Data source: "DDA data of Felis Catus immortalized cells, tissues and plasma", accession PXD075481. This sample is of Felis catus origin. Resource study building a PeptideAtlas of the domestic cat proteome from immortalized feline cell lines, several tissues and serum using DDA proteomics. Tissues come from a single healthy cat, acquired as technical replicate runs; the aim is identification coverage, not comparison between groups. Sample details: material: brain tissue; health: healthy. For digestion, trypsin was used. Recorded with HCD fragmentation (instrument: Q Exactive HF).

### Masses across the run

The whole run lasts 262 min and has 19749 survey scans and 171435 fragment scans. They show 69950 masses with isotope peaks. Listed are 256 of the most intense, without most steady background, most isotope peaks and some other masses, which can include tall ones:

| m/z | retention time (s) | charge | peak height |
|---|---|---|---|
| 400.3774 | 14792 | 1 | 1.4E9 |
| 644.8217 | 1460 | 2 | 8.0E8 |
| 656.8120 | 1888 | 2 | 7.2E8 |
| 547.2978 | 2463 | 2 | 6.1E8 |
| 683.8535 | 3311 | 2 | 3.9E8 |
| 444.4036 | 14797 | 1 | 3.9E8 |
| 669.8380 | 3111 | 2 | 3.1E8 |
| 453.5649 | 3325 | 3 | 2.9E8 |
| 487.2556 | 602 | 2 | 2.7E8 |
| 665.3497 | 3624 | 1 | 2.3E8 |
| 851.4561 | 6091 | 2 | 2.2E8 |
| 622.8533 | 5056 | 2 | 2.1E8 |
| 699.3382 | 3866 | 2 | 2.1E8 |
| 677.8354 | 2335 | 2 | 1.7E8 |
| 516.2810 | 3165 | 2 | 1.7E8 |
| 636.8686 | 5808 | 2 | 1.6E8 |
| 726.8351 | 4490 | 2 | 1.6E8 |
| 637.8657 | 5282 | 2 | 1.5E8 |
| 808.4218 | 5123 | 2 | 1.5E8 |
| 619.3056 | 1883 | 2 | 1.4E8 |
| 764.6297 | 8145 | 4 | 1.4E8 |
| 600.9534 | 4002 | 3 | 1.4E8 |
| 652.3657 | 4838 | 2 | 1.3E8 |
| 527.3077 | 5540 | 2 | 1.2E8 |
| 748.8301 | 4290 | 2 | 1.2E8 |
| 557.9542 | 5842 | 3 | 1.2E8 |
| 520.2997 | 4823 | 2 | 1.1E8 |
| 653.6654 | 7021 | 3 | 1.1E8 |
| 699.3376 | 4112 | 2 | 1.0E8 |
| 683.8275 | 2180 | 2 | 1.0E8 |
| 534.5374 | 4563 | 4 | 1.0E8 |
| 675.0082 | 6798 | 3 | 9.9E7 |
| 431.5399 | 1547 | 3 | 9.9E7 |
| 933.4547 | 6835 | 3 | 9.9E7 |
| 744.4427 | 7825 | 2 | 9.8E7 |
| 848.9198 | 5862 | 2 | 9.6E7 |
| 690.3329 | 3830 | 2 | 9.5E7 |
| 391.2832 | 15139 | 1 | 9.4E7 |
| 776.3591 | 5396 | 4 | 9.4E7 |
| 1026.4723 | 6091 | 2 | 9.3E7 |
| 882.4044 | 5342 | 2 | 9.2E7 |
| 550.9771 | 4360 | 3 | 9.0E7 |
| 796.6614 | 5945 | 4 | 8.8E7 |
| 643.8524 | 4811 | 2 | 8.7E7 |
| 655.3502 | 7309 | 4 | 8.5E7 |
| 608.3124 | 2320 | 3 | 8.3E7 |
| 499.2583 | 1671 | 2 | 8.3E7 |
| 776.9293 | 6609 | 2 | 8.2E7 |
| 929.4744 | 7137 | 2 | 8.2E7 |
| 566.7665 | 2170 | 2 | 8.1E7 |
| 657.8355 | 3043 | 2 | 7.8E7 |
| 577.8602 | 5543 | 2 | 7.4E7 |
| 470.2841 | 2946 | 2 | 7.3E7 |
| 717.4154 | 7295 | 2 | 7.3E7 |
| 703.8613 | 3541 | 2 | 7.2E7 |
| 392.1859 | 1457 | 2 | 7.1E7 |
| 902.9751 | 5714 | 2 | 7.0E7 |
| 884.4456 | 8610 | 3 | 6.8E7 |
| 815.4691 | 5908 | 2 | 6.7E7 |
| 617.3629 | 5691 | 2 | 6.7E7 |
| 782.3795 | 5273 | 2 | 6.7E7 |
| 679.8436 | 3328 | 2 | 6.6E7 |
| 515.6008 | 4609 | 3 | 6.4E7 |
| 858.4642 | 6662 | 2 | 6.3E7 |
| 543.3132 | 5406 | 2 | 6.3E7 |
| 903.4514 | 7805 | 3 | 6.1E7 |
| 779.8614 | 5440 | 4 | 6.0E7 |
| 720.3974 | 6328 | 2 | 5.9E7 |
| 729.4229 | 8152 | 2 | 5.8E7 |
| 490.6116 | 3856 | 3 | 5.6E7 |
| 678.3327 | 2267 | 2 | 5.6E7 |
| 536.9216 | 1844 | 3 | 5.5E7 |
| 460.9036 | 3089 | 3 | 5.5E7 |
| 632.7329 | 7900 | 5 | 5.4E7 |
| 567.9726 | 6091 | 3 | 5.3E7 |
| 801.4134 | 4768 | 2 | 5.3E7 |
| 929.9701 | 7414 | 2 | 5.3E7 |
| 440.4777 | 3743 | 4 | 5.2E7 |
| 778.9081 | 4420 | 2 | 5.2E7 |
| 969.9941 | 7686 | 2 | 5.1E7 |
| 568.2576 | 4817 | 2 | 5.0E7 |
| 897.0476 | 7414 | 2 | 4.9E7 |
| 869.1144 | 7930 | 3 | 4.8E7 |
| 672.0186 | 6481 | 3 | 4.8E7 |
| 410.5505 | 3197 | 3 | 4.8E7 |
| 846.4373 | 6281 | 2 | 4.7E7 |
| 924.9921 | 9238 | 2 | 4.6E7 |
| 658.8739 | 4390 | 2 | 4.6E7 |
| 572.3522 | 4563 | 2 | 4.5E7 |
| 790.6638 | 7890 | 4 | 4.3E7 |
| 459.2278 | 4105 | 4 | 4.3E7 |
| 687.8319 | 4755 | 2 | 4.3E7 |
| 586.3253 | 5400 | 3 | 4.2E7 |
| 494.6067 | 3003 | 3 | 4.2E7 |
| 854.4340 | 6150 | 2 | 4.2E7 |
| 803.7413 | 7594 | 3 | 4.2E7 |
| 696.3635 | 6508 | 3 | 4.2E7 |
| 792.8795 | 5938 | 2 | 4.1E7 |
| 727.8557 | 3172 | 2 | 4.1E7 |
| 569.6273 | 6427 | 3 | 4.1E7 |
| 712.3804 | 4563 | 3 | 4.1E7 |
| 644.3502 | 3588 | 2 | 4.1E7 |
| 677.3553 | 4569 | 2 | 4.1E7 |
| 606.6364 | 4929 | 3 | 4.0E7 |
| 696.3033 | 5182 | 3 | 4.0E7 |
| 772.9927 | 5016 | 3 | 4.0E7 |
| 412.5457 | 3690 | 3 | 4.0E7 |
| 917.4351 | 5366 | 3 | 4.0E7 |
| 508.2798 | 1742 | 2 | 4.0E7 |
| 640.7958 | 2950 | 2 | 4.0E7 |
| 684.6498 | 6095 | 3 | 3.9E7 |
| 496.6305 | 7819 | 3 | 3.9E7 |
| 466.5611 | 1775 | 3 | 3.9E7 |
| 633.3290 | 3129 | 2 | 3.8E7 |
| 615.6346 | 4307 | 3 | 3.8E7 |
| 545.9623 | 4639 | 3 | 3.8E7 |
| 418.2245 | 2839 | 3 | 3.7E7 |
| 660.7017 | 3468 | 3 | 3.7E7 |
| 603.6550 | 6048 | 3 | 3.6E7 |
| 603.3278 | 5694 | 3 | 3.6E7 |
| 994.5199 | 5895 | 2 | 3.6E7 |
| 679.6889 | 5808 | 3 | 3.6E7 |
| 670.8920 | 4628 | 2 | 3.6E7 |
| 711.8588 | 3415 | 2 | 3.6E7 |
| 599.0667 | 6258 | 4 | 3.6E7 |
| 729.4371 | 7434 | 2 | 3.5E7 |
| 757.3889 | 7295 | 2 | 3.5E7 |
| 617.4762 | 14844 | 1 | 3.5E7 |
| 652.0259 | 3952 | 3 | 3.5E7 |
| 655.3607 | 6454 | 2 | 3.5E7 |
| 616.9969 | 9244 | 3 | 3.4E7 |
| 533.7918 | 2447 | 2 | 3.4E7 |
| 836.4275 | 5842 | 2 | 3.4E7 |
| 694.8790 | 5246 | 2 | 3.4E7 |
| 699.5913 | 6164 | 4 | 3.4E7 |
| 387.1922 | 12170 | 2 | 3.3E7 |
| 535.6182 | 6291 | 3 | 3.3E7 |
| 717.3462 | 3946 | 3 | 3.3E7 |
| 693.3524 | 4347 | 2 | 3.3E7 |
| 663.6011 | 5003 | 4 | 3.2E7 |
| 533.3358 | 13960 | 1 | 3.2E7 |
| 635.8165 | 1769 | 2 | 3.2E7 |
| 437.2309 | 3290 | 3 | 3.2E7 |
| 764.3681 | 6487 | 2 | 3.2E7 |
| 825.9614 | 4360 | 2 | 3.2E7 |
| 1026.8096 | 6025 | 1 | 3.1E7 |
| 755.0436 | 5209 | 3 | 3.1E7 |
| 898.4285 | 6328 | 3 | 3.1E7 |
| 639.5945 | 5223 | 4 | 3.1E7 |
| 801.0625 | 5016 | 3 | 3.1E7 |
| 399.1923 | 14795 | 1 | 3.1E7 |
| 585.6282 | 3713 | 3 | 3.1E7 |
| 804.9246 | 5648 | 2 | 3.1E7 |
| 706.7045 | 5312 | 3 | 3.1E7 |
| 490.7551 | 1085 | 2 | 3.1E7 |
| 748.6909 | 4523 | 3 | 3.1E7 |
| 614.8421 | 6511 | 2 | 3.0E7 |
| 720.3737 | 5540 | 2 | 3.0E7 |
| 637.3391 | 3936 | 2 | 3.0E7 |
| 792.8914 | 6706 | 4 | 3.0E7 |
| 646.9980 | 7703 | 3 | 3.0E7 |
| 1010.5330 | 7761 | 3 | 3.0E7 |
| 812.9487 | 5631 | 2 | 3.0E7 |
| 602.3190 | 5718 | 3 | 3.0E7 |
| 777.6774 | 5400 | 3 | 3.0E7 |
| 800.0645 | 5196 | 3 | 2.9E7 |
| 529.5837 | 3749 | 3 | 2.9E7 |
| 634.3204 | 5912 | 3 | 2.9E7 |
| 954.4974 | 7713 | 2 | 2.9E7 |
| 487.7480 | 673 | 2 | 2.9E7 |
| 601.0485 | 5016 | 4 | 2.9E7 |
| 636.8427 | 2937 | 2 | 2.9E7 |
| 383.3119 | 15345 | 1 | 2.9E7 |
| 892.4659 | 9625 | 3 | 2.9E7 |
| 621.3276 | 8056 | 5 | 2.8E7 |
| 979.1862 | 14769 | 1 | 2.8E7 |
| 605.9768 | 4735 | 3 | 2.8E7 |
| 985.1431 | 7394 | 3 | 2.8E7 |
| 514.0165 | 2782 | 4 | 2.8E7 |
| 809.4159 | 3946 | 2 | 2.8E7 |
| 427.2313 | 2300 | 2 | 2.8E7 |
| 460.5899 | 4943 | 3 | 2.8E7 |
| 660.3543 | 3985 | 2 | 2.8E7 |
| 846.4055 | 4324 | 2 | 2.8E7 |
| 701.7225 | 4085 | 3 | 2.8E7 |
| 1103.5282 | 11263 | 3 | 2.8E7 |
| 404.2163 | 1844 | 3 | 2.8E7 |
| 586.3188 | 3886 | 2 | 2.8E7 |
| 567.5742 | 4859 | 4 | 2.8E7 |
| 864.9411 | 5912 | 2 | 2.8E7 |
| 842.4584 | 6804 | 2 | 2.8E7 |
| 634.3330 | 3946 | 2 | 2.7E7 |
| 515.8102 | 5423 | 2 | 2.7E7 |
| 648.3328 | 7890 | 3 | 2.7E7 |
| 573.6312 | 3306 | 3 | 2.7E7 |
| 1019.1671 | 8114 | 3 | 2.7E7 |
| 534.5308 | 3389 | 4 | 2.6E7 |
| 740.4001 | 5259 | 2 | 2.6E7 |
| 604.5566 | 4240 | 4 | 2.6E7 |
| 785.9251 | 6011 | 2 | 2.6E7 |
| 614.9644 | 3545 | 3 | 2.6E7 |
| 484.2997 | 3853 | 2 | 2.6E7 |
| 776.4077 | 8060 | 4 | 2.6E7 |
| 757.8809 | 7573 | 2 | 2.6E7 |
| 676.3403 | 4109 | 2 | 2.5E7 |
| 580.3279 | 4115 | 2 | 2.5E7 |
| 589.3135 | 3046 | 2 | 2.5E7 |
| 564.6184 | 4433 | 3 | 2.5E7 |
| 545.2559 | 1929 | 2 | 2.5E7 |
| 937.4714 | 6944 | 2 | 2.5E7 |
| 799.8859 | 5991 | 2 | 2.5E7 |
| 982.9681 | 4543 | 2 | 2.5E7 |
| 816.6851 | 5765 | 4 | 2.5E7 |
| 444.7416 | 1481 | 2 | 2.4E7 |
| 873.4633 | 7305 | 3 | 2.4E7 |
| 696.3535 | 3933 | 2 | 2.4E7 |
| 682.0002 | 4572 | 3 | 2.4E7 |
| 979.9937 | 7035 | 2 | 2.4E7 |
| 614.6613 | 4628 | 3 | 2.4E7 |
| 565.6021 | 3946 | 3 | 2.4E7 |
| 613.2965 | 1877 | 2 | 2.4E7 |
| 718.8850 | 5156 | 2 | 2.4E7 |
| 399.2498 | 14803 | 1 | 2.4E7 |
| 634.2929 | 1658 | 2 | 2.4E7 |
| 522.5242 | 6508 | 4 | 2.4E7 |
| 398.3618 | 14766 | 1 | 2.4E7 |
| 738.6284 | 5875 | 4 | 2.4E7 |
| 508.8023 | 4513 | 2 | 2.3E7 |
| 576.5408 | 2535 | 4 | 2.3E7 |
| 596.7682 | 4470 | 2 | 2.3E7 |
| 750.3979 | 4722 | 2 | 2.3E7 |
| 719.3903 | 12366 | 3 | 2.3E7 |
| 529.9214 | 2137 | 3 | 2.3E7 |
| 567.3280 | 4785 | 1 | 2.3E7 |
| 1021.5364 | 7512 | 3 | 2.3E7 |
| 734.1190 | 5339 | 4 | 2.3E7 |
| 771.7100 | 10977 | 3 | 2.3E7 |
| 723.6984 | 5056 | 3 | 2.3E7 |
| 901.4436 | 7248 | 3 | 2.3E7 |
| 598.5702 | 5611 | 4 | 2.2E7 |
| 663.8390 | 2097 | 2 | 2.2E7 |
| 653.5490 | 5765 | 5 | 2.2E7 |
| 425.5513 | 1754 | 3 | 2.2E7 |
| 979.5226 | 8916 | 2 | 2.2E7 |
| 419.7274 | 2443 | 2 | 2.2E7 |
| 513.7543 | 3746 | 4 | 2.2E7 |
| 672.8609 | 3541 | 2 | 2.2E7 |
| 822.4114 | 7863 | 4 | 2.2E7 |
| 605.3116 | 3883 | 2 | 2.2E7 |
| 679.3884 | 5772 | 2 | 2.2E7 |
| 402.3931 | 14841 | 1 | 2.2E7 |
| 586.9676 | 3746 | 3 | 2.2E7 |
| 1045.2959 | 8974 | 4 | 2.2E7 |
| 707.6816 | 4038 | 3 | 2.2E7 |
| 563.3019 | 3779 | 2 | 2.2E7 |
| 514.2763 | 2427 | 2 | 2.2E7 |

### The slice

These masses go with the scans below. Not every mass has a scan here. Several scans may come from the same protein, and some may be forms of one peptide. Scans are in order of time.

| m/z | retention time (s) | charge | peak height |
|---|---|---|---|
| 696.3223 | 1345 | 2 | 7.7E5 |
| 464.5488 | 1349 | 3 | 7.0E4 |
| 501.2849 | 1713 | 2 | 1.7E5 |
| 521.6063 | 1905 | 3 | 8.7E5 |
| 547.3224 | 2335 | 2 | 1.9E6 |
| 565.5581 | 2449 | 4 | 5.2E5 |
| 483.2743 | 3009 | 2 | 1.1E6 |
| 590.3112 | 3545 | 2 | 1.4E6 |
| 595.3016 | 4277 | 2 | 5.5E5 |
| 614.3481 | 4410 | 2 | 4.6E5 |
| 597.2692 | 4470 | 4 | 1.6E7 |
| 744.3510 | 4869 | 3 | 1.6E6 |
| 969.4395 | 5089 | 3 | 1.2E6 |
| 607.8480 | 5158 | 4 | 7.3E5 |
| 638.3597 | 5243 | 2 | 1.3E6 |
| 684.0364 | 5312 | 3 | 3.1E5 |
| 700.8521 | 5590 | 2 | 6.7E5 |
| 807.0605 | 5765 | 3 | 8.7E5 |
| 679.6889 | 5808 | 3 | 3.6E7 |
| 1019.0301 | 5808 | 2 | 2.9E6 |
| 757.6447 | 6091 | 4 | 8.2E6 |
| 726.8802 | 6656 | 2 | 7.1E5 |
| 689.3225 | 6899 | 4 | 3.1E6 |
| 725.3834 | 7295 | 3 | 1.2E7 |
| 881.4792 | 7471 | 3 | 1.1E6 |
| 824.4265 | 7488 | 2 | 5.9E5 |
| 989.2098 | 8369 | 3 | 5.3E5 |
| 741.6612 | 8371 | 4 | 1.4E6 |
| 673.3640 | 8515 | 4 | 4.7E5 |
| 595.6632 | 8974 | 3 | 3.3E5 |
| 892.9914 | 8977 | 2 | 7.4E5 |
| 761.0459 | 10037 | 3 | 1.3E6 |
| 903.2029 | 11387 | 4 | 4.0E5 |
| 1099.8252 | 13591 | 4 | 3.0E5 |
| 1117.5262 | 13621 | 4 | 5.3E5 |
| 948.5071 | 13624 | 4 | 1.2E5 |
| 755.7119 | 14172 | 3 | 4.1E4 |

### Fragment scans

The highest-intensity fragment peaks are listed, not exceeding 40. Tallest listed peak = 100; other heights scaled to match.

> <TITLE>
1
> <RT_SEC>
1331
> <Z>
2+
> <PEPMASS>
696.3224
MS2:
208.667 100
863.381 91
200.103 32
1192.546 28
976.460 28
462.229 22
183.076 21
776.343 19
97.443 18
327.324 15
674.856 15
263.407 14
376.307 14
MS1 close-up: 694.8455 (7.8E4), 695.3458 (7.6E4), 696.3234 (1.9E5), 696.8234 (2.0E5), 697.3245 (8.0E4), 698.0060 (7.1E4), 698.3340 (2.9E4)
Peptide call: AQSELSGAADEASR - 0.90
From: ATP synthase F(1) complex subunit delta, mitochondrial (ATP5F1D, A0ABI7ZYB1)
Annotation:
b2-17	183.076
b2	200.103
y4	462.229
y8	776.343
y9	863.381
y10	976.460
y12	1192.546

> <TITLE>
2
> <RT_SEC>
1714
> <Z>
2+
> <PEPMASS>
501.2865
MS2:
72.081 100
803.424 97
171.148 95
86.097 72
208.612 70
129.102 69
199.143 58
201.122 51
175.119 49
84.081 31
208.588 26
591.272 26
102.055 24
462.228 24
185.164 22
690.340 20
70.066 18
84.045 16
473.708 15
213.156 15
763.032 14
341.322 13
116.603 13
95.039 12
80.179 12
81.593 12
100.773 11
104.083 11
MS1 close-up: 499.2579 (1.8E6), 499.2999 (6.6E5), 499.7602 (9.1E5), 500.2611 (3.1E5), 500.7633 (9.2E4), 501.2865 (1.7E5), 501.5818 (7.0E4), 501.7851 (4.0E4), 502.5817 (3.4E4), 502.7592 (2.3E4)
Peptide call: VVLVEASER - 0.99
From: Protoporphyrinogen oxidase (PPOX, A0ABI7Y4G5)
Annotation:
imm V	72.081
imm E-18	84.045
imm L/I	86.097
imm E	102.055
a2	171.148
y1	175.119
b2	199.143
y4	462.228
y5	591.272
y6	690.340
y7	803.424

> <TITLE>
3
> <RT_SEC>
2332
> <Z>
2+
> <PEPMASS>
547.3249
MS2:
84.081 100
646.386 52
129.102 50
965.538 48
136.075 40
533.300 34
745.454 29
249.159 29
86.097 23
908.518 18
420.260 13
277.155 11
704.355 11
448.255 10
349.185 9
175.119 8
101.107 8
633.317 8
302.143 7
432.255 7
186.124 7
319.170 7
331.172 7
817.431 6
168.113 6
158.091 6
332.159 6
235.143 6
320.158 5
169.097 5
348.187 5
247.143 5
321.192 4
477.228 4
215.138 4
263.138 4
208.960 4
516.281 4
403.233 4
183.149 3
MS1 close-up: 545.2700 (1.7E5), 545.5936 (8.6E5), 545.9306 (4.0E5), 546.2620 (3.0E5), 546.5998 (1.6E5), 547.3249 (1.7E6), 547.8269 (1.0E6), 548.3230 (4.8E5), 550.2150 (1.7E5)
Peptide call: KGYVITISGR - 0.99
From: HotDog ACOT-type domain-containing protein (ACOT7, A0ABI8AFG7)
Annotation:
imm K-17	84.081
imm L/I	86.097
a1	101.107
imm Y	136.075
y1-17	158.091
b2-18	168.113
b2-17	169.097
y1	175.119
b2	186.124
internal IT	215.138
internal YV-28	235.143
internal YV	263.138
y3-17	302.143
y3	319.170
internal GYV	320.158
a3	321.192
b3-18	331.172
b3-17	332.159
b3	349.185
a4	420.260
y4	432.255
b4	448.255
y5-17	516.281
y5	533.300
y6	646.386
y7	745.454
y8	908.518
y9	965.538

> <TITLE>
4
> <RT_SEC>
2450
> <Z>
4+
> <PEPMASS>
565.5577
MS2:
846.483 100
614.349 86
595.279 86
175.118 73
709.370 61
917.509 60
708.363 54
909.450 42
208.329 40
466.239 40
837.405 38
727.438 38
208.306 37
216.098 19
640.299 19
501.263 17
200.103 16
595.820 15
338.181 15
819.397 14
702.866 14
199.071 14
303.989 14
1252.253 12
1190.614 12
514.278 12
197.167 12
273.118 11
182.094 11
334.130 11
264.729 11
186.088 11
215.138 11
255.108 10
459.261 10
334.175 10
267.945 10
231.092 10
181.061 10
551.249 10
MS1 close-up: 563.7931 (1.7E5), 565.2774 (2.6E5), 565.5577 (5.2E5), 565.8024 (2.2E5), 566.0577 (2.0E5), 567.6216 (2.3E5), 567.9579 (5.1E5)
Peptide call: KTAAELLQSQGSQAGGSQTLKR - 0.90
From: Septin-type G domain-containing protein (SEPTIN6, A0ABI7VUJ0)
Annotation:
y1	175.118
internal AGG	186.088
internal SQG-18	255.108
internal SQG	273.118
y9(2+)	459.261
b5	501.263
y10-18(2+)	514.278
b6	614.349
y14(2+)	702.866
b7	727.438
y8	846.483
y9	917.509

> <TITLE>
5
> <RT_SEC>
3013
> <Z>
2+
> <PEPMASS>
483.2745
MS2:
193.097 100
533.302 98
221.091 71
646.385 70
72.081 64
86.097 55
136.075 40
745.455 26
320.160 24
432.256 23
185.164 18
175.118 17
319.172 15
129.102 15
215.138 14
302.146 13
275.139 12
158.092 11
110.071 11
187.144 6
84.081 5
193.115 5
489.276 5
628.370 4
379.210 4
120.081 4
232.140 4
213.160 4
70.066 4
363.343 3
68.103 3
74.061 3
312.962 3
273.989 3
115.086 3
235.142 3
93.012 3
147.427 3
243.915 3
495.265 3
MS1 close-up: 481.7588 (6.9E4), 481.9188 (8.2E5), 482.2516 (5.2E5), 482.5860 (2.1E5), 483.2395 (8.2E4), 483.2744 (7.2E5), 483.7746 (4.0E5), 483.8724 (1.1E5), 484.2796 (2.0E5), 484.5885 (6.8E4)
Against scan 3, the neutral mass is about 128.10 Da lighter. Shared peaks include scan 3's y1, y3, y4, y5, y6 and y7. Moved by the same mass: that scan's b3 to 221.091 (b2 here), b4 to 320.160 (b3 here).
Peptide call: GYVITISGR - 0.99
From: HotDog ACOT-type domain-containing protein (ACOT7, A0ABI8AFG7)
Annotation:
imm V	72.081
imm T	74.061
imm L/I	86.097
imm Y	136.075
y1-17	158.092
y1	175.118
internal VI-28	185.164
internal IT-28	187.144
a2	193.097
internal VI	213.160
internal IT	215.138
b2	221.091
y2	232.140
b3-18	302.146
y3	319.172
b3	320.160
y4	432.256
y5	533.302
y6-18	628.370
y6	646.385
y7	745.455

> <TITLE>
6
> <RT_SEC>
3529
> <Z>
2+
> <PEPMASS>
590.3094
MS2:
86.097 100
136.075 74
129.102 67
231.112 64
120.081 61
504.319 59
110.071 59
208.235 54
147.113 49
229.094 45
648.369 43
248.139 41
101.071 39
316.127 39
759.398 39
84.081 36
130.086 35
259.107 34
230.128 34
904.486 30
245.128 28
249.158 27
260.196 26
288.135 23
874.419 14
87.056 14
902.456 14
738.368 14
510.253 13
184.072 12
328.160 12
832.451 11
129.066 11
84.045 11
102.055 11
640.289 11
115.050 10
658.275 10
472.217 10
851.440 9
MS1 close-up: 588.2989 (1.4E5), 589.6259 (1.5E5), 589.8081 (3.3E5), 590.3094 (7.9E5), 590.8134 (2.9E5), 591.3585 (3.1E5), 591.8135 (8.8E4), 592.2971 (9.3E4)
Peptide call: NNVIVEFSEK picked at isotope +1 - 0.99
From: SGT1 homolog, MIS12 kinetochore complex assembly cochaperone (SUGT1, A0ABI7YR46)
Annotation:
imm E-18	84.045
imm K-17	84.081
imm L/I	86.097
a1	87.056
imm E	102.055
imm F	120.081
y1-18	129.102
y1-17	130.086
y1	147.113
b2	229.094
b3	328.160
y4	510.253
y6	738.368
y7	851.440

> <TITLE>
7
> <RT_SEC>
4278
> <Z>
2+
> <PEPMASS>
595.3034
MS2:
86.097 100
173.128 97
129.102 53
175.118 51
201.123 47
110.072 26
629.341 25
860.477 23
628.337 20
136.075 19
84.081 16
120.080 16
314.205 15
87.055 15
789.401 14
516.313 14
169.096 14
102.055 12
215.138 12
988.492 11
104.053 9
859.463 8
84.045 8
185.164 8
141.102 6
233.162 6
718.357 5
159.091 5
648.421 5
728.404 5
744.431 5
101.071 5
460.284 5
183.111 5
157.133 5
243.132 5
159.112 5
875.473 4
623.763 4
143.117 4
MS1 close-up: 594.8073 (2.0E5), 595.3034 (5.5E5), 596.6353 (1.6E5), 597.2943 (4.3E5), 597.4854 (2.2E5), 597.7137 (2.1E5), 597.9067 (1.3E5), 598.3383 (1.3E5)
Peptide call: SLEDEVEVLR picked at isotope +1 - 0.98
From: Glucosidase 2 subunit beta (PRKCSH, A0ABI7ZR54)
Annotation:
imm E-18	84.045
imm L/I	86.097
imm E	102.055
a2	173.128
y1	175.118
b2-18	183.111
b2	201.123
internal LE-28	215.138
internal LE	243.132
y4	516.313
y6	744.431
y8	988.492

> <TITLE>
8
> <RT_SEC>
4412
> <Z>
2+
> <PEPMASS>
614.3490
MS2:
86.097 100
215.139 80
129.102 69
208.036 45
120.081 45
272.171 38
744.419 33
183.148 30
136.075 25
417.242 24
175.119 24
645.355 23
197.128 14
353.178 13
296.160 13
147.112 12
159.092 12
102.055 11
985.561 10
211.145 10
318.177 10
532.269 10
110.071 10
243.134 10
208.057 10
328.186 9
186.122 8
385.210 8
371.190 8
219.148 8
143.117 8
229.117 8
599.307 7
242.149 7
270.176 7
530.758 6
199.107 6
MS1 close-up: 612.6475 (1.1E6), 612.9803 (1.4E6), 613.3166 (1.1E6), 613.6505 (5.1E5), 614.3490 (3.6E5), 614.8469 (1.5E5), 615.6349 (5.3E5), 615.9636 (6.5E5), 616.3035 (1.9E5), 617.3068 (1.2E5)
Peptide call: EIAGIVLDVGNK - 0.99
From: Enoyl reductase (ER) domain-containing protein (CRYZL1, A0ABI7YV18)
Annotation:
imm L/I	86.097
a1	102.055
y1-18	129.102
y1	147.112
a2	215.139
internal LD	229.117
internal IAG	242.149
b2	243.134
b3-18	296.160
y3	318.177
internal VLD	328.186
b4-18	353.178
b4	371.190
y4	417.242
y5	532.269
y6	645.355
y7	744.419
y10	985.561

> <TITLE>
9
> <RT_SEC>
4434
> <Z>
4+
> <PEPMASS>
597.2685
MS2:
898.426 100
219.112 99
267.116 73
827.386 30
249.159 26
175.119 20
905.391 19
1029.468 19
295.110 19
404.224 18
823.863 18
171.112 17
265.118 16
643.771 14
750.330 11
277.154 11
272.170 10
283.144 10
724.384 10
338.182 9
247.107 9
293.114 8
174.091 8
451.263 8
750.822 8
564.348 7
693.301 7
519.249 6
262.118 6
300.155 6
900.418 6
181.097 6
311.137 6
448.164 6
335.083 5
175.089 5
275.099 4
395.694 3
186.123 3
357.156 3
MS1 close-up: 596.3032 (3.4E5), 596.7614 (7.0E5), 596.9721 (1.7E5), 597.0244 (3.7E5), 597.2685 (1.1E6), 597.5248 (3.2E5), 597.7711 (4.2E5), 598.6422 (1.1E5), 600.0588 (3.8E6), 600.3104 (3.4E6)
Peptide call: GLEYLYFNVHDEDRDDQTR picked at isotope +1 - 0.90; else GLEYLYFN[Deamidated]VHDEDRDDQTR - 0.10
Either deamidation, or the instrument picked a heavier isotope.
From: Dynein light intermediate chain (DYNC1LI1, A0ABI7WZB2)
Annotation (best match):
b2	171.112
y1	175.119
b3	300.155
y6(2+)	395.694
y3	404.224
y4	519.249
y10(2+)	643.771
y11(2+)	693.301
y12(2+)	750.330
y13(2+)	823.863
y7	905.391

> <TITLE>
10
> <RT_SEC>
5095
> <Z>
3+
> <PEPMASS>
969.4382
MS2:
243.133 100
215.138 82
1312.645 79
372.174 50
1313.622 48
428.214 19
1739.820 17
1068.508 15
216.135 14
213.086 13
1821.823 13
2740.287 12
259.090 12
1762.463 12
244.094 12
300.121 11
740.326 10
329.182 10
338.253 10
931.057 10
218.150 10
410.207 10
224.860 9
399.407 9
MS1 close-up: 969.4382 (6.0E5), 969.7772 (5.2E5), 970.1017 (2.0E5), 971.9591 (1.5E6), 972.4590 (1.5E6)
Peptide call: LEEMGFQDTDPDSKPFSLQETYEAK picked at isotope +1 - 0.85; else LEEMGFQ[Deamidated]DTDPDSKPFSLQETYEAK - 0.05
Either deamidation, or the instrument picked a heavier isotope.
From: Septin-type G domain-containing protein (SEPTIN6, A0ABI7VUJ0)
Annotation (best match):
internal DP	213.086
a2	215.138
internal SK	216.135
y2	218.150
b2	243.133
internal QD	244.094
internal EE	259.090
y3-18	329.182
b3	372.174
internal PDSK	428.214
y9	1068.508
y11	1312.645
y15	1739.820

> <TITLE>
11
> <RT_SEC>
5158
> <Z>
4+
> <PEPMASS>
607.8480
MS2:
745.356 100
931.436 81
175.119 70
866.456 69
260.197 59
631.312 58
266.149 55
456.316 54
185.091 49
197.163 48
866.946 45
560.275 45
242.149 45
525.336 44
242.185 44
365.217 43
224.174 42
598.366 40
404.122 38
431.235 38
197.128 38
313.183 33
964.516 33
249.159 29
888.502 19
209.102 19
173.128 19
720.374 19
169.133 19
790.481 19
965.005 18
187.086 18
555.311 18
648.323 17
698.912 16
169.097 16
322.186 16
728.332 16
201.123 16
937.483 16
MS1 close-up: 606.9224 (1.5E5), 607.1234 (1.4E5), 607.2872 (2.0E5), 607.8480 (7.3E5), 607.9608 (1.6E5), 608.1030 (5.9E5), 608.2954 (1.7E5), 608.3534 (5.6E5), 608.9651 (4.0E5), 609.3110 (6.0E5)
Peptide call: KLPSVEGLHAIVVSDRDGVPVIK - 0.55
From: Ragulator complex protein LAMTOR3 (LAMTOR3, A0ABI7YZ97), if the peptide is right
Annotation:
b2-18	224.174
b2	242.185
y2	260.197
y4	456.316
b5	525.336
y13(2+)	698.912

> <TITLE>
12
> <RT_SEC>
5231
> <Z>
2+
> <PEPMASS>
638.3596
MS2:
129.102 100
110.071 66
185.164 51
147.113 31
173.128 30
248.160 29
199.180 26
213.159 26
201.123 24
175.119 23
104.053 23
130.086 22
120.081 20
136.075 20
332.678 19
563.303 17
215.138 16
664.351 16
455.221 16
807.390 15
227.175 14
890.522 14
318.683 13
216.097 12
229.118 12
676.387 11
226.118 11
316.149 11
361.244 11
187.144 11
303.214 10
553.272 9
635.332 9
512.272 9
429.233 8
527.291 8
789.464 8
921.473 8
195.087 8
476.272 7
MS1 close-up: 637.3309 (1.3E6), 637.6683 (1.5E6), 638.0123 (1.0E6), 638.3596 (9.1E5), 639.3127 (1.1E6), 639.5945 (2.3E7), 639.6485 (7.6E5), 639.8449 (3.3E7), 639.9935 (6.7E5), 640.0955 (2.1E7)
Peptide call: SIVELVSSSLNK - 0.90
From: inorganic diphosphatase (PPA2, A0ABI7ZF46)
Annotation:
y1-18	129.102
y1-17	130.086
y1	147.113
a2	173.128
b2	201.123
b4	429.233
y6	635.332
Looks chimeric with: KNGGLGHMNITLLSDLTK (3+, m/z 638.01): y2 248.160, y3 361.244, y4 476.272, b6 527.291, y5 563.303, b7 664.351, y6 676.387, y8 890.522

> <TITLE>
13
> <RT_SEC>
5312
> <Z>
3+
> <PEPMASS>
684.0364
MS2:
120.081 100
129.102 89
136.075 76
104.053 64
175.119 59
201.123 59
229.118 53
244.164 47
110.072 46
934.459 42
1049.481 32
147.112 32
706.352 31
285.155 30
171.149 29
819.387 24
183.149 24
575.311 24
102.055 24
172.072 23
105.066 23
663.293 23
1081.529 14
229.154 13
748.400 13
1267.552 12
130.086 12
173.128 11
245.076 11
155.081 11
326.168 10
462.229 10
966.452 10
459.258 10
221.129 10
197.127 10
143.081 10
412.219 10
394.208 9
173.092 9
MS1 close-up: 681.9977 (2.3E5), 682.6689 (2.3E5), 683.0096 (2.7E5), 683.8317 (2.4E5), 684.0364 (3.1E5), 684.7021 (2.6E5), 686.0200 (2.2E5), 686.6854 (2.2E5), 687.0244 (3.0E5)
Peptide call: NGIIKTDKVFEVMLATDR - 0.90
From: Protein-L-isoaspartate(D-aspartate) O-methyltransferase (PCMT1, A0ABI7XJ35)
Annotation:
imm E	102.055
imm M	104.053
imm F	120.081
b2	172.072
y1	175.119
b3	285.155
y7-18(2+)	394.208
y4	462.229
y5	575.311
y6	706.352
y8	934.459
y9	1081.529

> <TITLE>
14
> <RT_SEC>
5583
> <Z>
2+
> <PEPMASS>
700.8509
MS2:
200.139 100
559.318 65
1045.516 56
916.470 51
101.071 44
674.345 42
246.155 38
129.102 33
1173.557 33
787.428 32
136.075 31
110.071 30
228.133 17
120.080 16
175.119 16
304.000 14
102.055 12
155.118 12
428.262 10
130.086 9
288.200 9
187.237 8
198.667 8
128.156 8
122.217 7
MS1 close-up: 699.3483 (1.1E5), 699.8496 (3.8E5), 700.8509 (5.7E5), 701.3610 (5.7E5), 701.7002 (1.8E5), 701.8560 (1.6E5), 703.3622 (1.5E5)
Peptide call: NLQEEIDALEAR - 0.99
From: Prefoldin subunit 4 (PFDN4, A0ABI7WE29)
Annotation:
imm Q	101.071
imm E	102.055
y1	175.119
a2	200.139
b2	228.133
y2	246.155
y5	559.318
y6	674.345
y7	787.428
y8	916.470
y9	1045.516

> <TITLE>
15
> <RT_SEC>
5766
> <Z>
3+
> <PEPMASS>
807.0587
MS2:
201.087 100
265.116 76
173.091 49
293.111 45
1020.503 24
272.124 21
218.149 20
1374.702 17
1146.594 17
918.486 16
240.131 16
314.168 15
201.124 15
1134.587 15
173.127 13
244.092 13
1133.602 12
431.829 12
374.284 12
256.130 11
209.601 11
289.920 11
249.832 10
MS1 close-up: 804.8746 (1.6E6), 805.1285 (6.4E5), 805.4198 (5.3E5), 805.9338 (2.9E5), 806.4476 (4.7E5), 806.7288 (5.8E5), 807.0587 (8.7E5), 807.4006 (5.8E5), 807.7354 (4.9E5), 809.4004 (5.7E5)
Peptide call: YEYEQDLSEKLAEQELQFR picked at isotope +1 - 0.60
From: MICOS complex subunit MIC60 (IMMT, A0ABI7VZU1), if the peptide is right
Annotation:
a2	265.116
b2	293.111
internal LAE	314.168
y8	1020.503
y9	1133.602

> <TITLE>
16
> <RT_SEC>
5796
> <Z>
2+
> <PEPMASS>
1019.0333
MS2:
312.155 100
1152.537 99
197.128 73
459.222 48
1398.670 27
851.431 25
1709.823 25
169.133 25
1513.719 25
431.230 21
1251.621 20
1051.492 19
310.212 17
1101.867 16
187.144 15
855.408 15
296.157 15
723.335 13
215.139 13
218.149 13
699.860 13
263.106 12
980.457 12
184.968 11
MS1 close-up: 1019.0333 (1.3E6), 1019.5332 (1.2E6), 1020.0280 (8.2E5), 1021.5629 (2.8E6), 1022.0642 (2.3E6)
Peptide call: ITLPVDFVTAEKFDENAK - 0.99
From: Phosphoglycerate kinase (PGK1, A0ABI7VS79)
Annotation:
a2	187.144
b2-18	197.128
b2	215.139
y2	218.149
b3-18	310.212
internal PVD	312.155
internal PVDF	459.222
y12(2+)	699.860
y6	723.335
y7	851.431
y15(2+)	855.408
y8	980.457
y9	1051.492
y10	1152.537
y11	1251.621
y12	1398.670
y13	1513.719
y15	1709.823

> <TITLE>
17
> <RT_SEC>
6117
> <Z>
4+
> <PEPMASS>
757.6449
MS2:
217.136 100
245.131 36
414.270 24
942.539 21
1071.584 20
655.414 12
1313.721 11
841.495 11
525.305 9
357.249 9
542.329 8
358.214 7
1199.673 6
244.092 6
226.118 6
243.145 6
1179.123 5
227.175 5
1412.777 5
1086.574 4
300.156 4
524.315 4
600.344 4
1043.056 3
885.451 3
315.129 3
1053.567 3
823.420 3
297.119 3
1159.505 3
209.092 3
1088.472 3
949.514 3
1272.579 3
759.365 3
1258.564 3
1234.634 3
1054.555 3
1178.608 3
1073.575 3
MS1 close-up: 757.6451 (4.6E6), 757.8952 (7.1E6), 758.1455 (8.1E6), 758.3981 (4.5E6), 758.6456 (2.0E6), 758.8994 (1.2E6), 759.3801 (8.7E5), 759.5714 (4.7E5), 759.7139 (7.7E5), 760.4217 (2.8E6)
Peptide call: MLLADQGQSWKEEVVNKETWLQGPLK - 0.75
Annotation:
a2	217.136
internal LL	227.175
internal NK	243.145
internal DQ	244.092
b2	245.131
internal LAD	300.156
internal ADQ	315.129
y3	357.249
b3	358.214
y4	414.270
y5-17	525.305
y5	542.329
y10(2+)	600.344
y6	655.414
y7	841.495
y8	942.539
y16(2+)	949.514
y9-18	1053.567
y9-17	1054.555
y9	1071.584
y20(2+)	1178.608
y10	1199.673
y11	1313.721
y12	1412.777

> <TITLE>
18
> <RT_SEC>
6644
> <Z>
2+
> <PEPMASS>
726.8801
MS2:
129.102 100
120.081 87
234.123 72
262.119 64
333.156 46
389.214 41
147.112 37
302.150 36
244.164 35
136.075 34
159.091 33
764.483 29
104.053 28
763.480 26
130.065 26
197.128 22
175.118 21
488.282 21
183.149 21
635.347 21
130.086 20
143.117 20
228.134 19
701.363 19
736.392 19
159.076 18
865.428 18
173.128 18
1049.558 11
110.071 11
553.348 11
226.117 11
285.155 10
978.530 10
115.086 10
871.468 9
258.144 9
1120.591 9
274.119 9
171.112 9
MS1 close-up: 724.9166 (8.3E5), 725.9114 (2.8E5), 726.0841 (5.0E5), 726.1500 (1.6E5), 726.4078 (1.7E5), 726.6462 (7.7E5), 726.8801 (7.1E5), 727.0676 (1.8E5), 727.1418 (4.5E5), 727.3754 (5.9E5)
Peptide call: NFAAALETFVGGQK - 0.99
From: SGT1 homolog, MIS12 kinetochore complex assembly cochaperone (SUGT1, A0ABI7YR46)
Annotation:
imm F	120.081
y1-18	129.102
y1-17	130.086
y1	147.112
a2	234.123
y2-17	258.144
b2	262.119
b3	333.156
y4	389.214
y5	488.282
y6	635.347
y7	736.392
y8	865.428
y9	978.530
y10	1049.558
y11	1120.591

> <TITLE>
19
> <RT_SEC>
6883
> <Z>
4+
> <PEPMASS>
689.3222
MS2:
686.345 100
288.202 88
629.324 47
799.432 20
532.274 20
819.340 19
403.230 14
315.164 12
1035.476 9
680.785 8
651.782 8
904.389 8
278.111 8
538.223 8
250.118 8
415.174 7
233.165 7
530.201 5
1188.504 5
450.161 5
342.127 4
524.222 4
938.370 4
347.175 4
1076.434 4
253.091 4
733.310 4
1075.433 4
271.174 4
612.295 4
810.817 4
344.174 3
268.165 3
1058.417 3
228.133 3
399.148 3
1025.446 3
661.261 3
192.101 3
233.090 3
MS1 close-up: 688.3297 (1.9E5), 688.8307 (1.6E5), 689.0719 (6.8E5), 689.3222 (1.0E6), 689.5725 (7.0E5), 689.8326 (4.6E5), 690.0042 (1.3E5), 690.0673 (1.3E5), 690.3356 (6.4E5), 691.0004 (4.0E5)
Peptide call: YNHDFNFHINYGDLGFLGPEDLR picked at isotope +1 - 0.99
From: Hypoxia up-regulated protein 1 (HYOU1, A0ABI7ZPE1)
Annotation:
internal IN	228.133
a2	250.118
internal HD	253.091
internal LGP	268.165
y2-17	271.174
b2	278.111
y2	288.202
y5(2+)	315.164
internal PED	342.127
internal GPED	399.148
y3	403.230
b3	415.174
internal NYGD	450.161
b4	530.201
y4	532.274
b8(2+)	538.223
y5-17	612.295
y5	629.324
b10(2+)	651.782
y6	686.345
b11(2+)	733.310
y7	799.432
b13-17(2+)	810.817
b13(2+)	819.340
b15(2+)	904.389
b7	938.370
b17-18(2+)	1025.446
b8-17	1058.417
b8	1075.433
b8 isotope	1076.434
b9	1188.504

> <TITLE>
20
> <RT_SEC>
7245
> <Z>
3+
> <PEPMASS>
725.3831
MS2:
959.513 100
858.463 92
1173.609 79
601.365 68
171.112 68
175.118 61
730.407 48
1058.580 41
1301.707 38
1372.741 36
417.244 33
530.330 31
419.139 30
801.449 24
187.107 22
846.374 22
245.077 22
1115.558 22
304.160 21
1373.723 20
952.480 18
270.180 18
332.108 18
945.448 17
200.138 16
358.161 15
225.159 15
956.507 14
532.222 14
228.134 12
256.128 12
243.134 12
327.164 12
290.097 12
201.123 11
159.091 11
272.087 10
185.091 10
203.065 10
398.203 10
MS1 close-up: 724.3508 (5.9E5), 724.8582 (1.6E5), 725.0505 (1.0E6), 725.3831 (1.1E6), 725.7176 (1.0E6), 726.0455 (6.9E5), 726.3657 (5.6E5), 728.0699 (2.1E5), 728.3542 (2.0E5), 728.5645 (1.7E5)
Peptide call: GLVSSDELAKDVTGAEALLER picked at isotope +1 - 0.90
From: Spectrin alpha, non-erythrocytic 1 (SPTAN1, A0ABI8AFI9)
Annotation:
b2	171.112
y1	175.118
internal VS	187.107
internal AK	200.138
internal VT	201.123
internal SD	203.065
internal EL	243.134
internal DE	245.077
b3	270.180
internal SSD-18	272.087
internal SSD	290.097
y2	304.160
internal SDE	332.108
internal DEL	358.161
y3	417.244
internal SSDE	419.139
y4	530.330
y5	601.365
y6	730.407
y7	801.449
y8	858.463
y18(2+)	952.480
y9	959.513
y10	1058.580
b11	1115.558
y11	1173.609
y12	1301.707
y13	1372.741

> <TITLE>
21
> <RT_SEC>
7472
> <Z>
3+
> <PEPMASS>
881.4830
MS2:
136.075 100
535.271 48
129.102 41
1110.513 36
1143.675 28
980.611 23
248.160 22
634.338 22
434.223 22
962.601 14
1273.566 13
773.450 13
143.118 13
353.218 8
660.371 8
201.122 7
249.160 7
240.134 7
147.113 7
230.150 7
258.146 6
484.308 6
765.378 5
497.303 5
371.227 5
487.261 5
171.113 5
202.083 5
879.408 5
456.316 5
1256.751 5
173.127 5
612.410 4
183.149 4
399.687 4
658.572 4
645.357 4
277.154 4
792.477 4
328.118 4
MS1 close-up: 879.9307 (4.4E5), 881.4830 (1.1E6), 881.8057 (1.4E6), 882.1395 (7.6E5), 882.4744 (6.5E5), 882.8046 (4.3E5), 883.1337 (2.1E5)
Peptide call: GLSLLKPLGTYILYGSSNMVTGETK - 0.99
From: Enoyl reductase (ER) domain-containing protein (VAT1L, A0ABI7WPC2)
Annotation:
y1-18	129.102
imm Y	136.075
a2	143.118
y1	147.113
b2	171.113
internal LS-28	173.127
internal LS	201.122
internal SN	202.083
a3	230.150
b3-18	240.134
y2	248.160
internal YI-28	249.160
b3	258.146
internal YI	277.154
b4-18	353.218
b4	371.227
y4	434.223
a5	456.316
b5	484.308
y5	535.271
b6	612.410
y6	634.338
internal PLGTYI	645.357
y7	765.378
y8	879.408
b10-18	962.601
b10	980.611
y11	1110.513
b11	1143.675
b12	1256.751
y12	1273.566

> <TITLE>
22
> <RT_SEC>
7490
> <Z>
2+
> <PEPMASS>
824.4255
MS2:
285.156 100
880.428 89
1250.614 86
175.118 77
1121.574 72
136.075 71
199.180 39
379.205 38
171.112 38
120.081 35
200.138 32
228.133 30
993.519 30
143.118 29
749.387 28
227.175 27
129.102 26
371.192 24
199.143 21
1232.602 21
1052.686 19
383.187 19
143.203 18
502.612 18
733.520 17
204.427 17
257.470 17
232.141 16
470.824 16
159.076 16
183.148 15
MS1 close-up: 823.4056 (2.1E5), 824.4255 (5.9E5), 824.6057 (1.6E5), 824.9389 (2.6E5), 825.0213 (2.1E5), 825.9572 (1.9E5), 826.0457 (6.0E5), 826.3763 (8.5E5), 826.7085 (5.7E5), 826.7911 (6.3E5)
Peptide call: VANLEQLMQLEFGR - 0.99
From: Collagen type VI alpha 3 chain (COL6A3, A0ABI7X184)
Annotation:
imm F	120.081
a2	143.118
b2	171.112
y1	175.118
internal NL-28	200.138
internal NL	228.133
y2	232.141
b3	285.156
internal LEQ	371.192
y3	379.205
y6	749.387
y7	880.428
y8	993.519
y9	1121.574
y10-18	1232.602
y10	1250.614

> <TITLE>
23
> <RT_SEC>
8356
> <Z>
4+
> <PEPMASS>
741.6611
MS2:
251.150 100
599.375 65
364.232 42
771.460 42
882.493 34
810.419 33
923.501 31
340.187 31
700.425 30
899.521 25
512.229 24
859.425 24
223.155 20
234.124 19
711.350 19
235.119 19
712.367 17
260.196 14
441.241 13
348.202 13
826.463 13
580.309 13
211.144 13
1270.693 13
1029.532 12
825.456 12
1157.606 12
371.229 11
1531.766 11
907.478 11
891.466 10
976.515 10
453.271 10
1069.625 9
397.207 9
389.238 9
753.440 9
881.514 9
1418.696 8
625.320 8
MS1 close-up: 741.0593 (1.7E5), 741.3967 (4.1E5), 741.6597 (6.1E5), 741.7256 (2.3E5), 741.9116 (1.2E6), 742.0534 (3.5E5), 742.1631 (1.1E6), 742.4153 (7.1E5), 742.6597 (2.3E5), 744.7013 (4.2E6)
Peptide call: LHITDMVLPHLPGLEDLGIQATPLELK - 0.99
From: NADH dehydrogenase [ubiquinone] 1 alpha subcomplex subunit 9, mitochondrial (NDUFA9, A0ABI7ZGA4)
Annotation:
internal LP	211.144
a2	223.155
internal PH	235.119
b2	251.150
y2	260.196
internal PLE	340.187
internal LPH	348.202
b3	364.232
y3-18	371.229
y3	389.238
internal PGLE	397.207
internal PLEL	453.271
b5	580.309
y5	599.375
internal PGLEDL	625.320
y6	700.425
b6	711.350
y7-18	753.440
y7	771.460
b7	810.419
y8-18	881.514
y8-17	882.493
b16(2+)	891.466
y8	899.521
b8	923.501
b18(2+)	976.515
y10	1069.625
b10	1157.606
b11	1270.693

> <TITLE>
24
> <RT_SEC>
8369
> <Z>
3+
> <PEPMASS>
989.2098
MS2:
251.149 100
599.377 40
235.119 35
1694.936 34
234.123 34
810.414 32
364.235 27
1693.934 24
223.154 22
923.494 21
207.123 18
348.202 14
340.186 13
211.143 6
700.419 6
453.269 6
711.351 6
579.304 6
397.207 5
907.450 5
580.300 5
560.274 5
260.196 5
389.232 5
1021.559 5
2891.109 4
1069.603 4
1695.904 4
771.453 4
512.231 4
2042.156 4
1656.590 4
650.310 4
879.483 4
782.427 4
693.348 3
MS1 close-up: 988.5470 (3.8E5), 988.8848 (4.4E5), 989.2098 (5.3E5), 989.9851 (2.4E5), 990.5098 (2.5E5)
Peptide call: LHITDMVLPHLPGLEDLGIQATPLELK picked at isotope +2 - 0.75; else LHITDMVLPHLPGLEDLGIQ[Deamidated]ATPLELK picked at isotope +1 - 0.15
Either deamidation, or the instrument picked a heavier isotope.
From: NADH dehydrogenase [ubiquinone] 1 alpha subcomplex subunit 9, mitochondrial (NDUFA9, A0ABI7ZGA4)
Annotation (best match):
internal PH-28	207.123
internal LP	211.143
a2	223.154
internal PH	235.119
b2	251.149
y2	260.196
internal PLE	340.186
internal LPH	348.202
b3	364.235
internal PGLE	397.207
internal PLEL	453.269
internal PGLED	512.231
b10(2+)	579.304
b5	580.300
y5	599.377
b6-18	693.348
y6	700.419
b6	711.351
y7	771.453
b7	810.414
b8	923.494
y16	1693.934
y16 isotope	1694.936

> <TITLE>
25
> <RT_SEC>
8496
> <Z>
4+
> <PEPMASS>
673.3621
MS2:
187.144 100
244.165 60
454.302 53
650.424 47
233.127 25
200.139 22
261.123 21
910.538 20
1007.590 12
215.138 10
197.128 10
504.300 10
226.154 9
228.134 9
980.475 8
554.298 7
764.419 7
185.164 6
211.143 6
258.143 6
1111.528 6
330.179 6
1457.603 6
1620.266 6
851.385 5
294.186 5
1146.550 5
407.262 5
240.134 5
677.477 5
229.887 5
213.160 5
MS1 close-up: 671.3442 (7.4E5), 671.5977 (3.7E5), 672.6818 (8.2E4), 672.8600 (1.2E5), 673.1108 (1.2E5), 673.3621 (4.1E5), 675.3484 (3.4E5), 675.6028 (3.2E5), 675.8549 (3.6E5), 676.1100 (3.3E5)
Peptide call: TIPYSDKLFEMVLGSPPYPVPLPK picked at isotope +2 - 0.90
From: MICOS complex subunit MIC60 (IMMT, A0ABI7VZU1)
Annotation:
internal VL-28	185.164
a2	187.144
b2-18	197.128
internal IP	211.143
internal VL	213.160
b2	215.138
y2-18	226.154
internal PY-28	233.127
internal LGS-18	240.134
y2	244.165
internal LGS	258.143
internal PY	261.123
internal PVPL	407.262
y4	454.302
y9(2+)	504.300
internal PPYPV	554.298
y6	650.424
y8	910.538
y9	1007.590

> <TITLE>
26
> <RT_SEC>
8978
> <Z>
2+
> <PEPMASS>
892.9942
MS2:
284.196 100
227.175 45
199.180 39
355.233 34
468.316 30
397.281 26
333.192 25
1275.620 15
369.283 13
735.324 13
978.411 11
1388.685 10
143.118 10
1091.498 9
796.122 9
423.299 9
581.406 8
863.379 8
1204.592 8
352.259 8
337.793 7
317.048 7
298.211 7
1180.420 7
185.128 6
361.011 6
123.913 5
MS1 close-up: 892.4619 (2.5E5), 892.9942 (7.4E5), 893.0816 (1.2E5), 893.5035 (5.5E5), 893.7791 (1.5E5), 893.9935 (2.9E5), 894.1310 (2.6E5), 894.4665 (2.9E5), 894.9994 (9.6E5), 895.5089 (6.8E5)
Peptide call: ILGILALIDQGETDWK - 0.99
From: inorganic diphosphatase (PPA2, A0ABI7ZF46)
Annotation:
internal LA	185.128
a2	199.180
b2	227.175
b3	284.196
internal ILA	298.211
y2	333.192
internal GILA	355.233
a4	369.283
b4	397.281
b6	581.406
y6	735.324
y7	863.379
y8	978.411
y9	1091.498
y10	1204.592
y11	1275.620
y12	1388.685

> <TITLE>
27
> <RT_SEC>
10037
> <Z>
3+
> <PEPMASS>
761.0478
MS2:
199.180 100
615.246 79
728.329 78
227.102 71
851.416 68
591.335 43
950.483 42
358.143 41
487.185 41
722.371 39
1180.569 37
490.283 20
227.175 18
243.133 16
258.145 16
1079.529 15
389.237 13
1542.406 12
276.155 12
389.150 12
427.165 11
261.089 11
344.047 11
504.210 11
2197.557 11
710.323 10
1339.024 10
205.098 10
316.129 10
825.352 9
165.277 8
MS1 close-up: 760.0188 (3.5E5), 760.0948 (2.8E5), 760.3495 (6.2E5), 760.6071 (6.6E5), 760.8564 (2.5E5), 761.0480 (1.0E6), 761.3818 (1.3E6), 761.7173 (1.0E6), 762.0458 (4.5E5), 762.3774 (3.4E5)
Peptide call: LIPEMEQIFTEVEMTTLEK - 0.99
From: Hypoxia up-regulated protein 1 (HYOU1, A0ABI7ZPE1)
Annotation:
a2	199.180
internal PE	227.102
b2	227.175
internal LE	243.133
y2-18	258.145
internal EM	261.089
y2	276.155
internal PEM	358.143
internal MEQ	389.150
y3	389.237
internal PEME	487.185
y4	490.283
y5	591.335
internal PEMEQ	615.246
y6	722.371
internal PEMEQI	728.329
y7	851.416
y8	950.483
y9	1079.529
y10	1180.569

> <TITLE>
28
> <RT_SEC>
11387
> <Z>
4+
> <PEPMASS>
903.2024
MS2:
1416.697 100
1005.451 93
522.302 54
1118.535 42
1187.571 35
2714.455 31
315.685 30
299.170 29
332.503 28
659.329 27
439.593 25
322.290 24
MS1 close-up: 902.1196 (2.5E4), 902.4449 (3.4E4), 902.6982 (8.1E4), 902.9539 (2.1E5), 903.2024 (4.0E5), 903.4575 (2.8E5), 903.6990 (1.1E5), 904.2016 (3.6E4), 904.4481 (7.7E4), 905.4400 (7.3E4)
Peptide call: KLDTNSDGQLDFQEFLNLIGGLAIAC[Carbamidomethyl]HDSFLR picked at isotope +2 - 0.45; else KLDTNSDGQLDFQEFLN[Deamidated]LIGGLAIAC[Carbamidomethyl]HDSFLR picked at isotope +1 - 0.05
Either deamidation, or the instrument picked a heavier isotope.
From: Protein S100 (S100A11, A0ABI7ZF55), if the peptide is right
Annotation (best match):
internal GQL	299.170
y4	522.302
b6	659.329
y8	1005.451
y9	1118.535
y13	1416.697

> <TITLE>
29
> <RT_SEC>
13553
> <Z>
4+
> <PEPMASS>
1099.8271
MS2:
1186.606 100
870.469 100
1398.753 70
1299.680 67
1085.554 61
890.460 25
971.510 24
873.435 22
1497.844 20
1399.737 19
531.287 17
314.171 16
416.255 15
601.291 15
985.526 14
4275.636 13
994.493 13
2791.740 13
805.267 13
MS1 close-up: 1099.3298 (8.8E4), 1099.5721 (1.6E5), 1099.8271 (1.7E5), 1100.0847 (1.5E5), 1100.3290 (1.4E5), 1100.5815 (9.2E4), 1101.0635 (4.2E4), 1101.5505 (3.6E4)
Peptide call: LAELNSYVPVSAYTGPLVEDFLSGFQVVVLTNTPLEDQLR picked at isotope +2 - 0.85
From: Ubiquitin-like modifier-activating enzyme 1 (UBA1, A0ABI7WAR7)
Annotation:
b3	314.171
y3	416.255
y4	531.287
y7	870.469
b8-17	873.435
b8	890.460
y8	971.510
y9	1085.554
y10	1186.606
y11	1299.680
y12	1398.753
y13	1497.844

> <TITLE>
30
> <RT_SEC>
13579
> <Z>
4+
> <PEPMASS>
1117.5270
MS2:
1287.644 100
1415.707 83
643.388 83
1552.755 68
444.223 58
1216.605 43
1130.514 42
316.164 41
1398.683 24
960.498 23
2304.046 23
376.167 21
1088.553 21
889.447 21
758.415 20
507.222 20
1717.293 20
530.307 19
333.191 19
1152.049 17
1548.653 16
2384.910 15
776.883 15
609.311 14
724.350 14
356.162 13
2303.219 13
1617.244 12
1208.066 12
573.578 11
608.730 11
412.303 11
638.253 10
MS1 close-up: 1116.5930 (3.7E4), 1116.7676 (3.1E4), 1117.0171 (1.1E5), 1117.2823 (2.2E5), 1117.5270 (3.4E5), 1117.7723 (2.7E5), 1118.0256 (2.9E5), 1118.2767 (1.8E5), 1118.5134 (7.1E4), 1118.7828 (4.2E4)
Peptide call: NVMPFPAFQPLN[Deamidated]FHDMFQPFFDMIHQAQQAMDINLQR picked at isotope +2 - 0.55; else NVMPFPAFQPLNFHDMFQPFFDMIHQAQQAMDINLQR picked at isotope +3 - 0.15; else NVMPFPAFQPLNFHDMFQ[Deamidated]PFFDMIHQAQQAMDINLQR picked at isotope +2 - 0.10; else N[Deamidated]VMPFPAFQPLNFHDMFQPFFDMIHQAQQAMDINLQR picked at isotope +2 - 0.05
Either deamidation, or the instrument picked a heavier isotope.
From: Clusterin (CLU, A0ABI7ZKA1)
Annotation (best match):
internal FPA	316.164
internal MPF	376.167
internal PAFQ	444.223
internal PFFD	507.222
y4	530.307
y5	643.388
y6	758.415
y13(2+)	776.883
y7	889.447
y8	960.498
y9	1088.553
b19(2+)	1130.514
y19(2+)	1152.049
y10	1216.605
y11	1287.644
y12-17	1398.683
y12	1415.707
y13	1552.755
y28(2+)	1717.293

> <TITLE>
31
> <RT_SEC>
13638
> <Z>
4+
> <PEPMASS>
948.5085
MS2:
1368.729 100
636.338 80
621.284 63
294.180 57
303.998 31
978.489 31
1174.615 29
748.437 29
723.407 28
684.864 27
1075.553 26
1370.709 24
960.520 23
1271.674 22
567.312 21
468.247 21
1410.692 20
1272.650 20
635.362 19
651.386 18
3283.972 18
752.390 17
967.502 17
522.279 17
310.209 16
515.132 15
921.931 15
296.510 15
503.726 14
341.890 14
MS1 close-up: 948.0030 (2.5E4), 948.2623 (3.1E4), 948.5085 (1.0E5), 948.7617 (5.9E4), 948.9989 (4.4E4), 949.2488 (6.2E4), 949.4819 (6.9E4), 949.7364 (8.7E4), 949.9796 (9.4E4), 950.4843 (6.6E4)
Peptide call: AADPLVGVFLW[Oxidation]GVAHSINELSQVPPPVMLLPDDFK picked at isotope +3 - 0.80; else AADPLVGVFLWGVAH[Oxidation]SINELSQVPPPVMLLPDDFK picked at isotope +3 - 0.10
Positional isomers that this scan does not fully resolve.
From: Phosphatidylinositol 5-phosphate 4-kinase type-2 gamma (PIP4K2C, A0ABI7Z5Z7)
Annotation (best match):
y2	294.180
internal PLV	310.209
b5	468.247
b6	567.312
y5	621.284
y11(2+)	636.338
internal PPVMLL	651.386
y12(2+)	684.864
b8	723.407
y8	978.489
y10	1174.615
y11	1271.674
y12	1368.729

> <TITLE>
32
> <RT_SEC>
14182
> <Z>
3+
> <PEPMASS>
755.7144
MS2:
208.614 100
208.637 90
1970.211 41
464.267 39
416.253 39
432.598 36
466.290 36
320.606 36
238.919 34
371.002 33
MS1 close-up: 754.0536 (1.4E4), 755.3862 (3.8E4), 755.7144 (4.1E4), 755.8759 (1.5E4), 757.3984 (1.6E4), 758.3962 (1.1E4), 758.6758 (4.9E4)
Peptide call: unknown

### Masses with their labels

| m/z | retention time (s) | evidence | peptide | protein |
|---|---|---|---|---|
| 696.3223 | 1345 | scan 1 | AQSELSGAADEASR | ATP5F1D |
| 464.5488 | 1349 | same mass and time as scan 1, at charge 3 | AQSELSGAADEASR | ATP5F1D |
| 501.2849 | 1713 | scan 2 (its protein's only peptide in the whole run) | VVLVEASER | PPOX (rests on one peptide) |
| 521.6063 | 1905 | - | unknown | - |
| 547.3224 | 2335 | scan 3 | KGYVITISGR | ACOT7 |
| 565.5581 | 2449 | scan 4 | KTAAELLQSQGSQAGGSQTLKR | SEPTIN6 |
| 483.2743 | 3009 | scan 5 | GYVITISGR | ACOT7 |
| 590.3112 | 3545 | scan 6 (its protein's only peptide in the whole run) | NNVIVEFSEK picked at isotope +1 | SUGT1 (rests on one peptide) |
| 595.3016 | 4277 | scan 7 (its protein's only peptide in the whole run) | SLEDEVEVLR picked at isotope +1 | PRKCSH (rests on one peptide) |
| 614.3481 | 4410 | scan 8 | EIAGIVLDVGNK | CRYZL1 |
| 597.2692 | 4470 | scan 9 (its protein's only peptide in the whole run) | GLEYLYFNVHDEDRDDQTR picked at isotope +1 | DYNC1LI1 (rests on one peptide) |
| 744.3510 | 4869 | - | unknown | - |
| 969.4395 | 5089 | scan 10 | LEEMGFQDTDPDSKPFSLQETYEAK picked at isotope +1 | SEPTIN6 |
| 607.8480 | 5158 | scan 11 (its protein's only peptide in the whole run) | KLPSVEGLHAIVVSDRDGVPVIK (uncertain) | LAMTOR3, if the peptide is right (rests on one peptide) |
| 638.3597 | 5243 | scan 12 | SIVELVSSSLNK | PPA2 |
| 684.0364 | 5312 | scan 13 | NGIIKTDKVFEVMLATDR | PCMT1 |
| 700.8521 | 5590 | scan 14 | NLQEEIDALEAR | PFDN4 |
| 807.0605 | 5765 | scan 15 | YEYEQDLSEKLAEQELQFR picked at isotope +1 (uncertain) | IMMT, if the peptide is right |
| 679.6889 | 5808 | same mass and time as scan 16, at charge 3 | ITLPVDFVTAEKFDENAK | PGK1 |
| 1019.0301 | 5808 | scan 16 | ITLPVDFVTAEKFDENAK | PGK1 |
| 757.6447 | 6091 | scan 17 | MLLADQGQSWKEEVVNKETWLQGPLK (uncertain) | - |
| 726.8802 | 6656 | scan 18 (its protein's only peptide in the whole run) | NFAAALETFVGGQK | SUGT1 (rests on one peptide) |
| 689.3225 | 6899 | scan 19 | YNHDFNFHINYGDLGFLGPEDLR picked at isotope +1 | HYOU1 |
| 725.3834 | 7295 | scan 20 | GLVSSDELAKDVTGAEALLER picked at isotope +1 | SPTAN1 |
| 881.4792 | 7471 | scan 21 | GLSLLKPLGTYILYGSSNMVTGETK | VAT1L |
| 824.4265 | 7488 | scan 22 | VANLEQLMQLEFGR | COL6A3 |
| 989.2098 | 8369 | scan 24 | LHITDMVLPHLPGLEDLGIQATPLELK picked at isotope +2 (uncertain) | NDUFA9 |
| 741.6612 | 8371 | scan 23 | LHITDMVLPHLPGLEDLGIQATPLELK | NDUFA9 |
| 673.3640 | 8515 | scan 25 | TIPYSDKLFEMVLGSPPYPVPLPK picked at isotope +2 | IMMT |
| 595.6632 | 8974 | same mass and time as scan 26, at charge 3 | ILGILALIDQGETDWK | PPA2 |
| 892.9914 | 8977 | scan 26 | ILGILALIDQGETDWK | PPA2 |
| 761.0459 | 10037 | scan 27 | LIPEMEQIFTEVEMTTLEK | HYOU1 |
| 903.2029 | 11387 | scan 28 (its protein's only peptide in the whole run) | KLDTNSDGQLDFQEFLNLIGGLAIAC[Carbamidomethyl]HDSFLR picked at isotope +2 (only a guess) | S100A11, if the peptide is right (rests on one peptide) |
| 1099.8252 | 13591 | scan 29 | LAELNSYVPVSAYTGPLVEDFLSGFQVVVLTNTPLEDQLR picked at isotope +2 | UBA1 |
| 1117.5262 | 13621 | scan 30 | NVMPFPAFQPLN[Deamidated]FHDMFQPFFDMIHQAQQAMDINLQR picked at isotope +2 (uncertain) | CLU |
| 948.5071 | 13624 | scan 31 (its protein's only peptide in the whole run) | AADPLVGVFLW[Oxidation]GVAHSINELSQVPPPVMLLPDDFK picked at isotope +3 (site uncertain) | PIP4K2C (rests on one peptide) |
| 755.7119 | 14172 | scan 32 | unknown | - |

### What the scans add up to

- Scans 3 and 5: 2 peptides of HotDog ACOT-type domain-containing protein (ACOT7, A0ABI8AFG7). These scans cover residues 325-334 of its 419 residues.
- Scans 4 and 10: 2 peptides of Septin-type G domain-containing protein (SEPTIN6, A0ABI7VUJ0). These scans cover residues 546-570 and 643-664 of its 674 residues.
- Scans 6 and 18: 2 peptides of SGT1 homolog, MIS12 kinetochore complex assembly cochaperone (SUGT1, A0ABI7YR46). These scans cover residues 94-107 and 167-176 of its 475 residues.
- Scans 12 and 26: 2 peptides of inorganic diphosphatase (PPA2, A0ABI7ZF46). These scans cover residues 194-209 and 315-326 of its 342 residues.
- Scans 19 and 27: 2 peptides of Hypoxia up-regulated protein 1 (HYOU1, A0ABI7ZPE1). These scans cover residues 487-509 and 841-859 of its 1000 residues.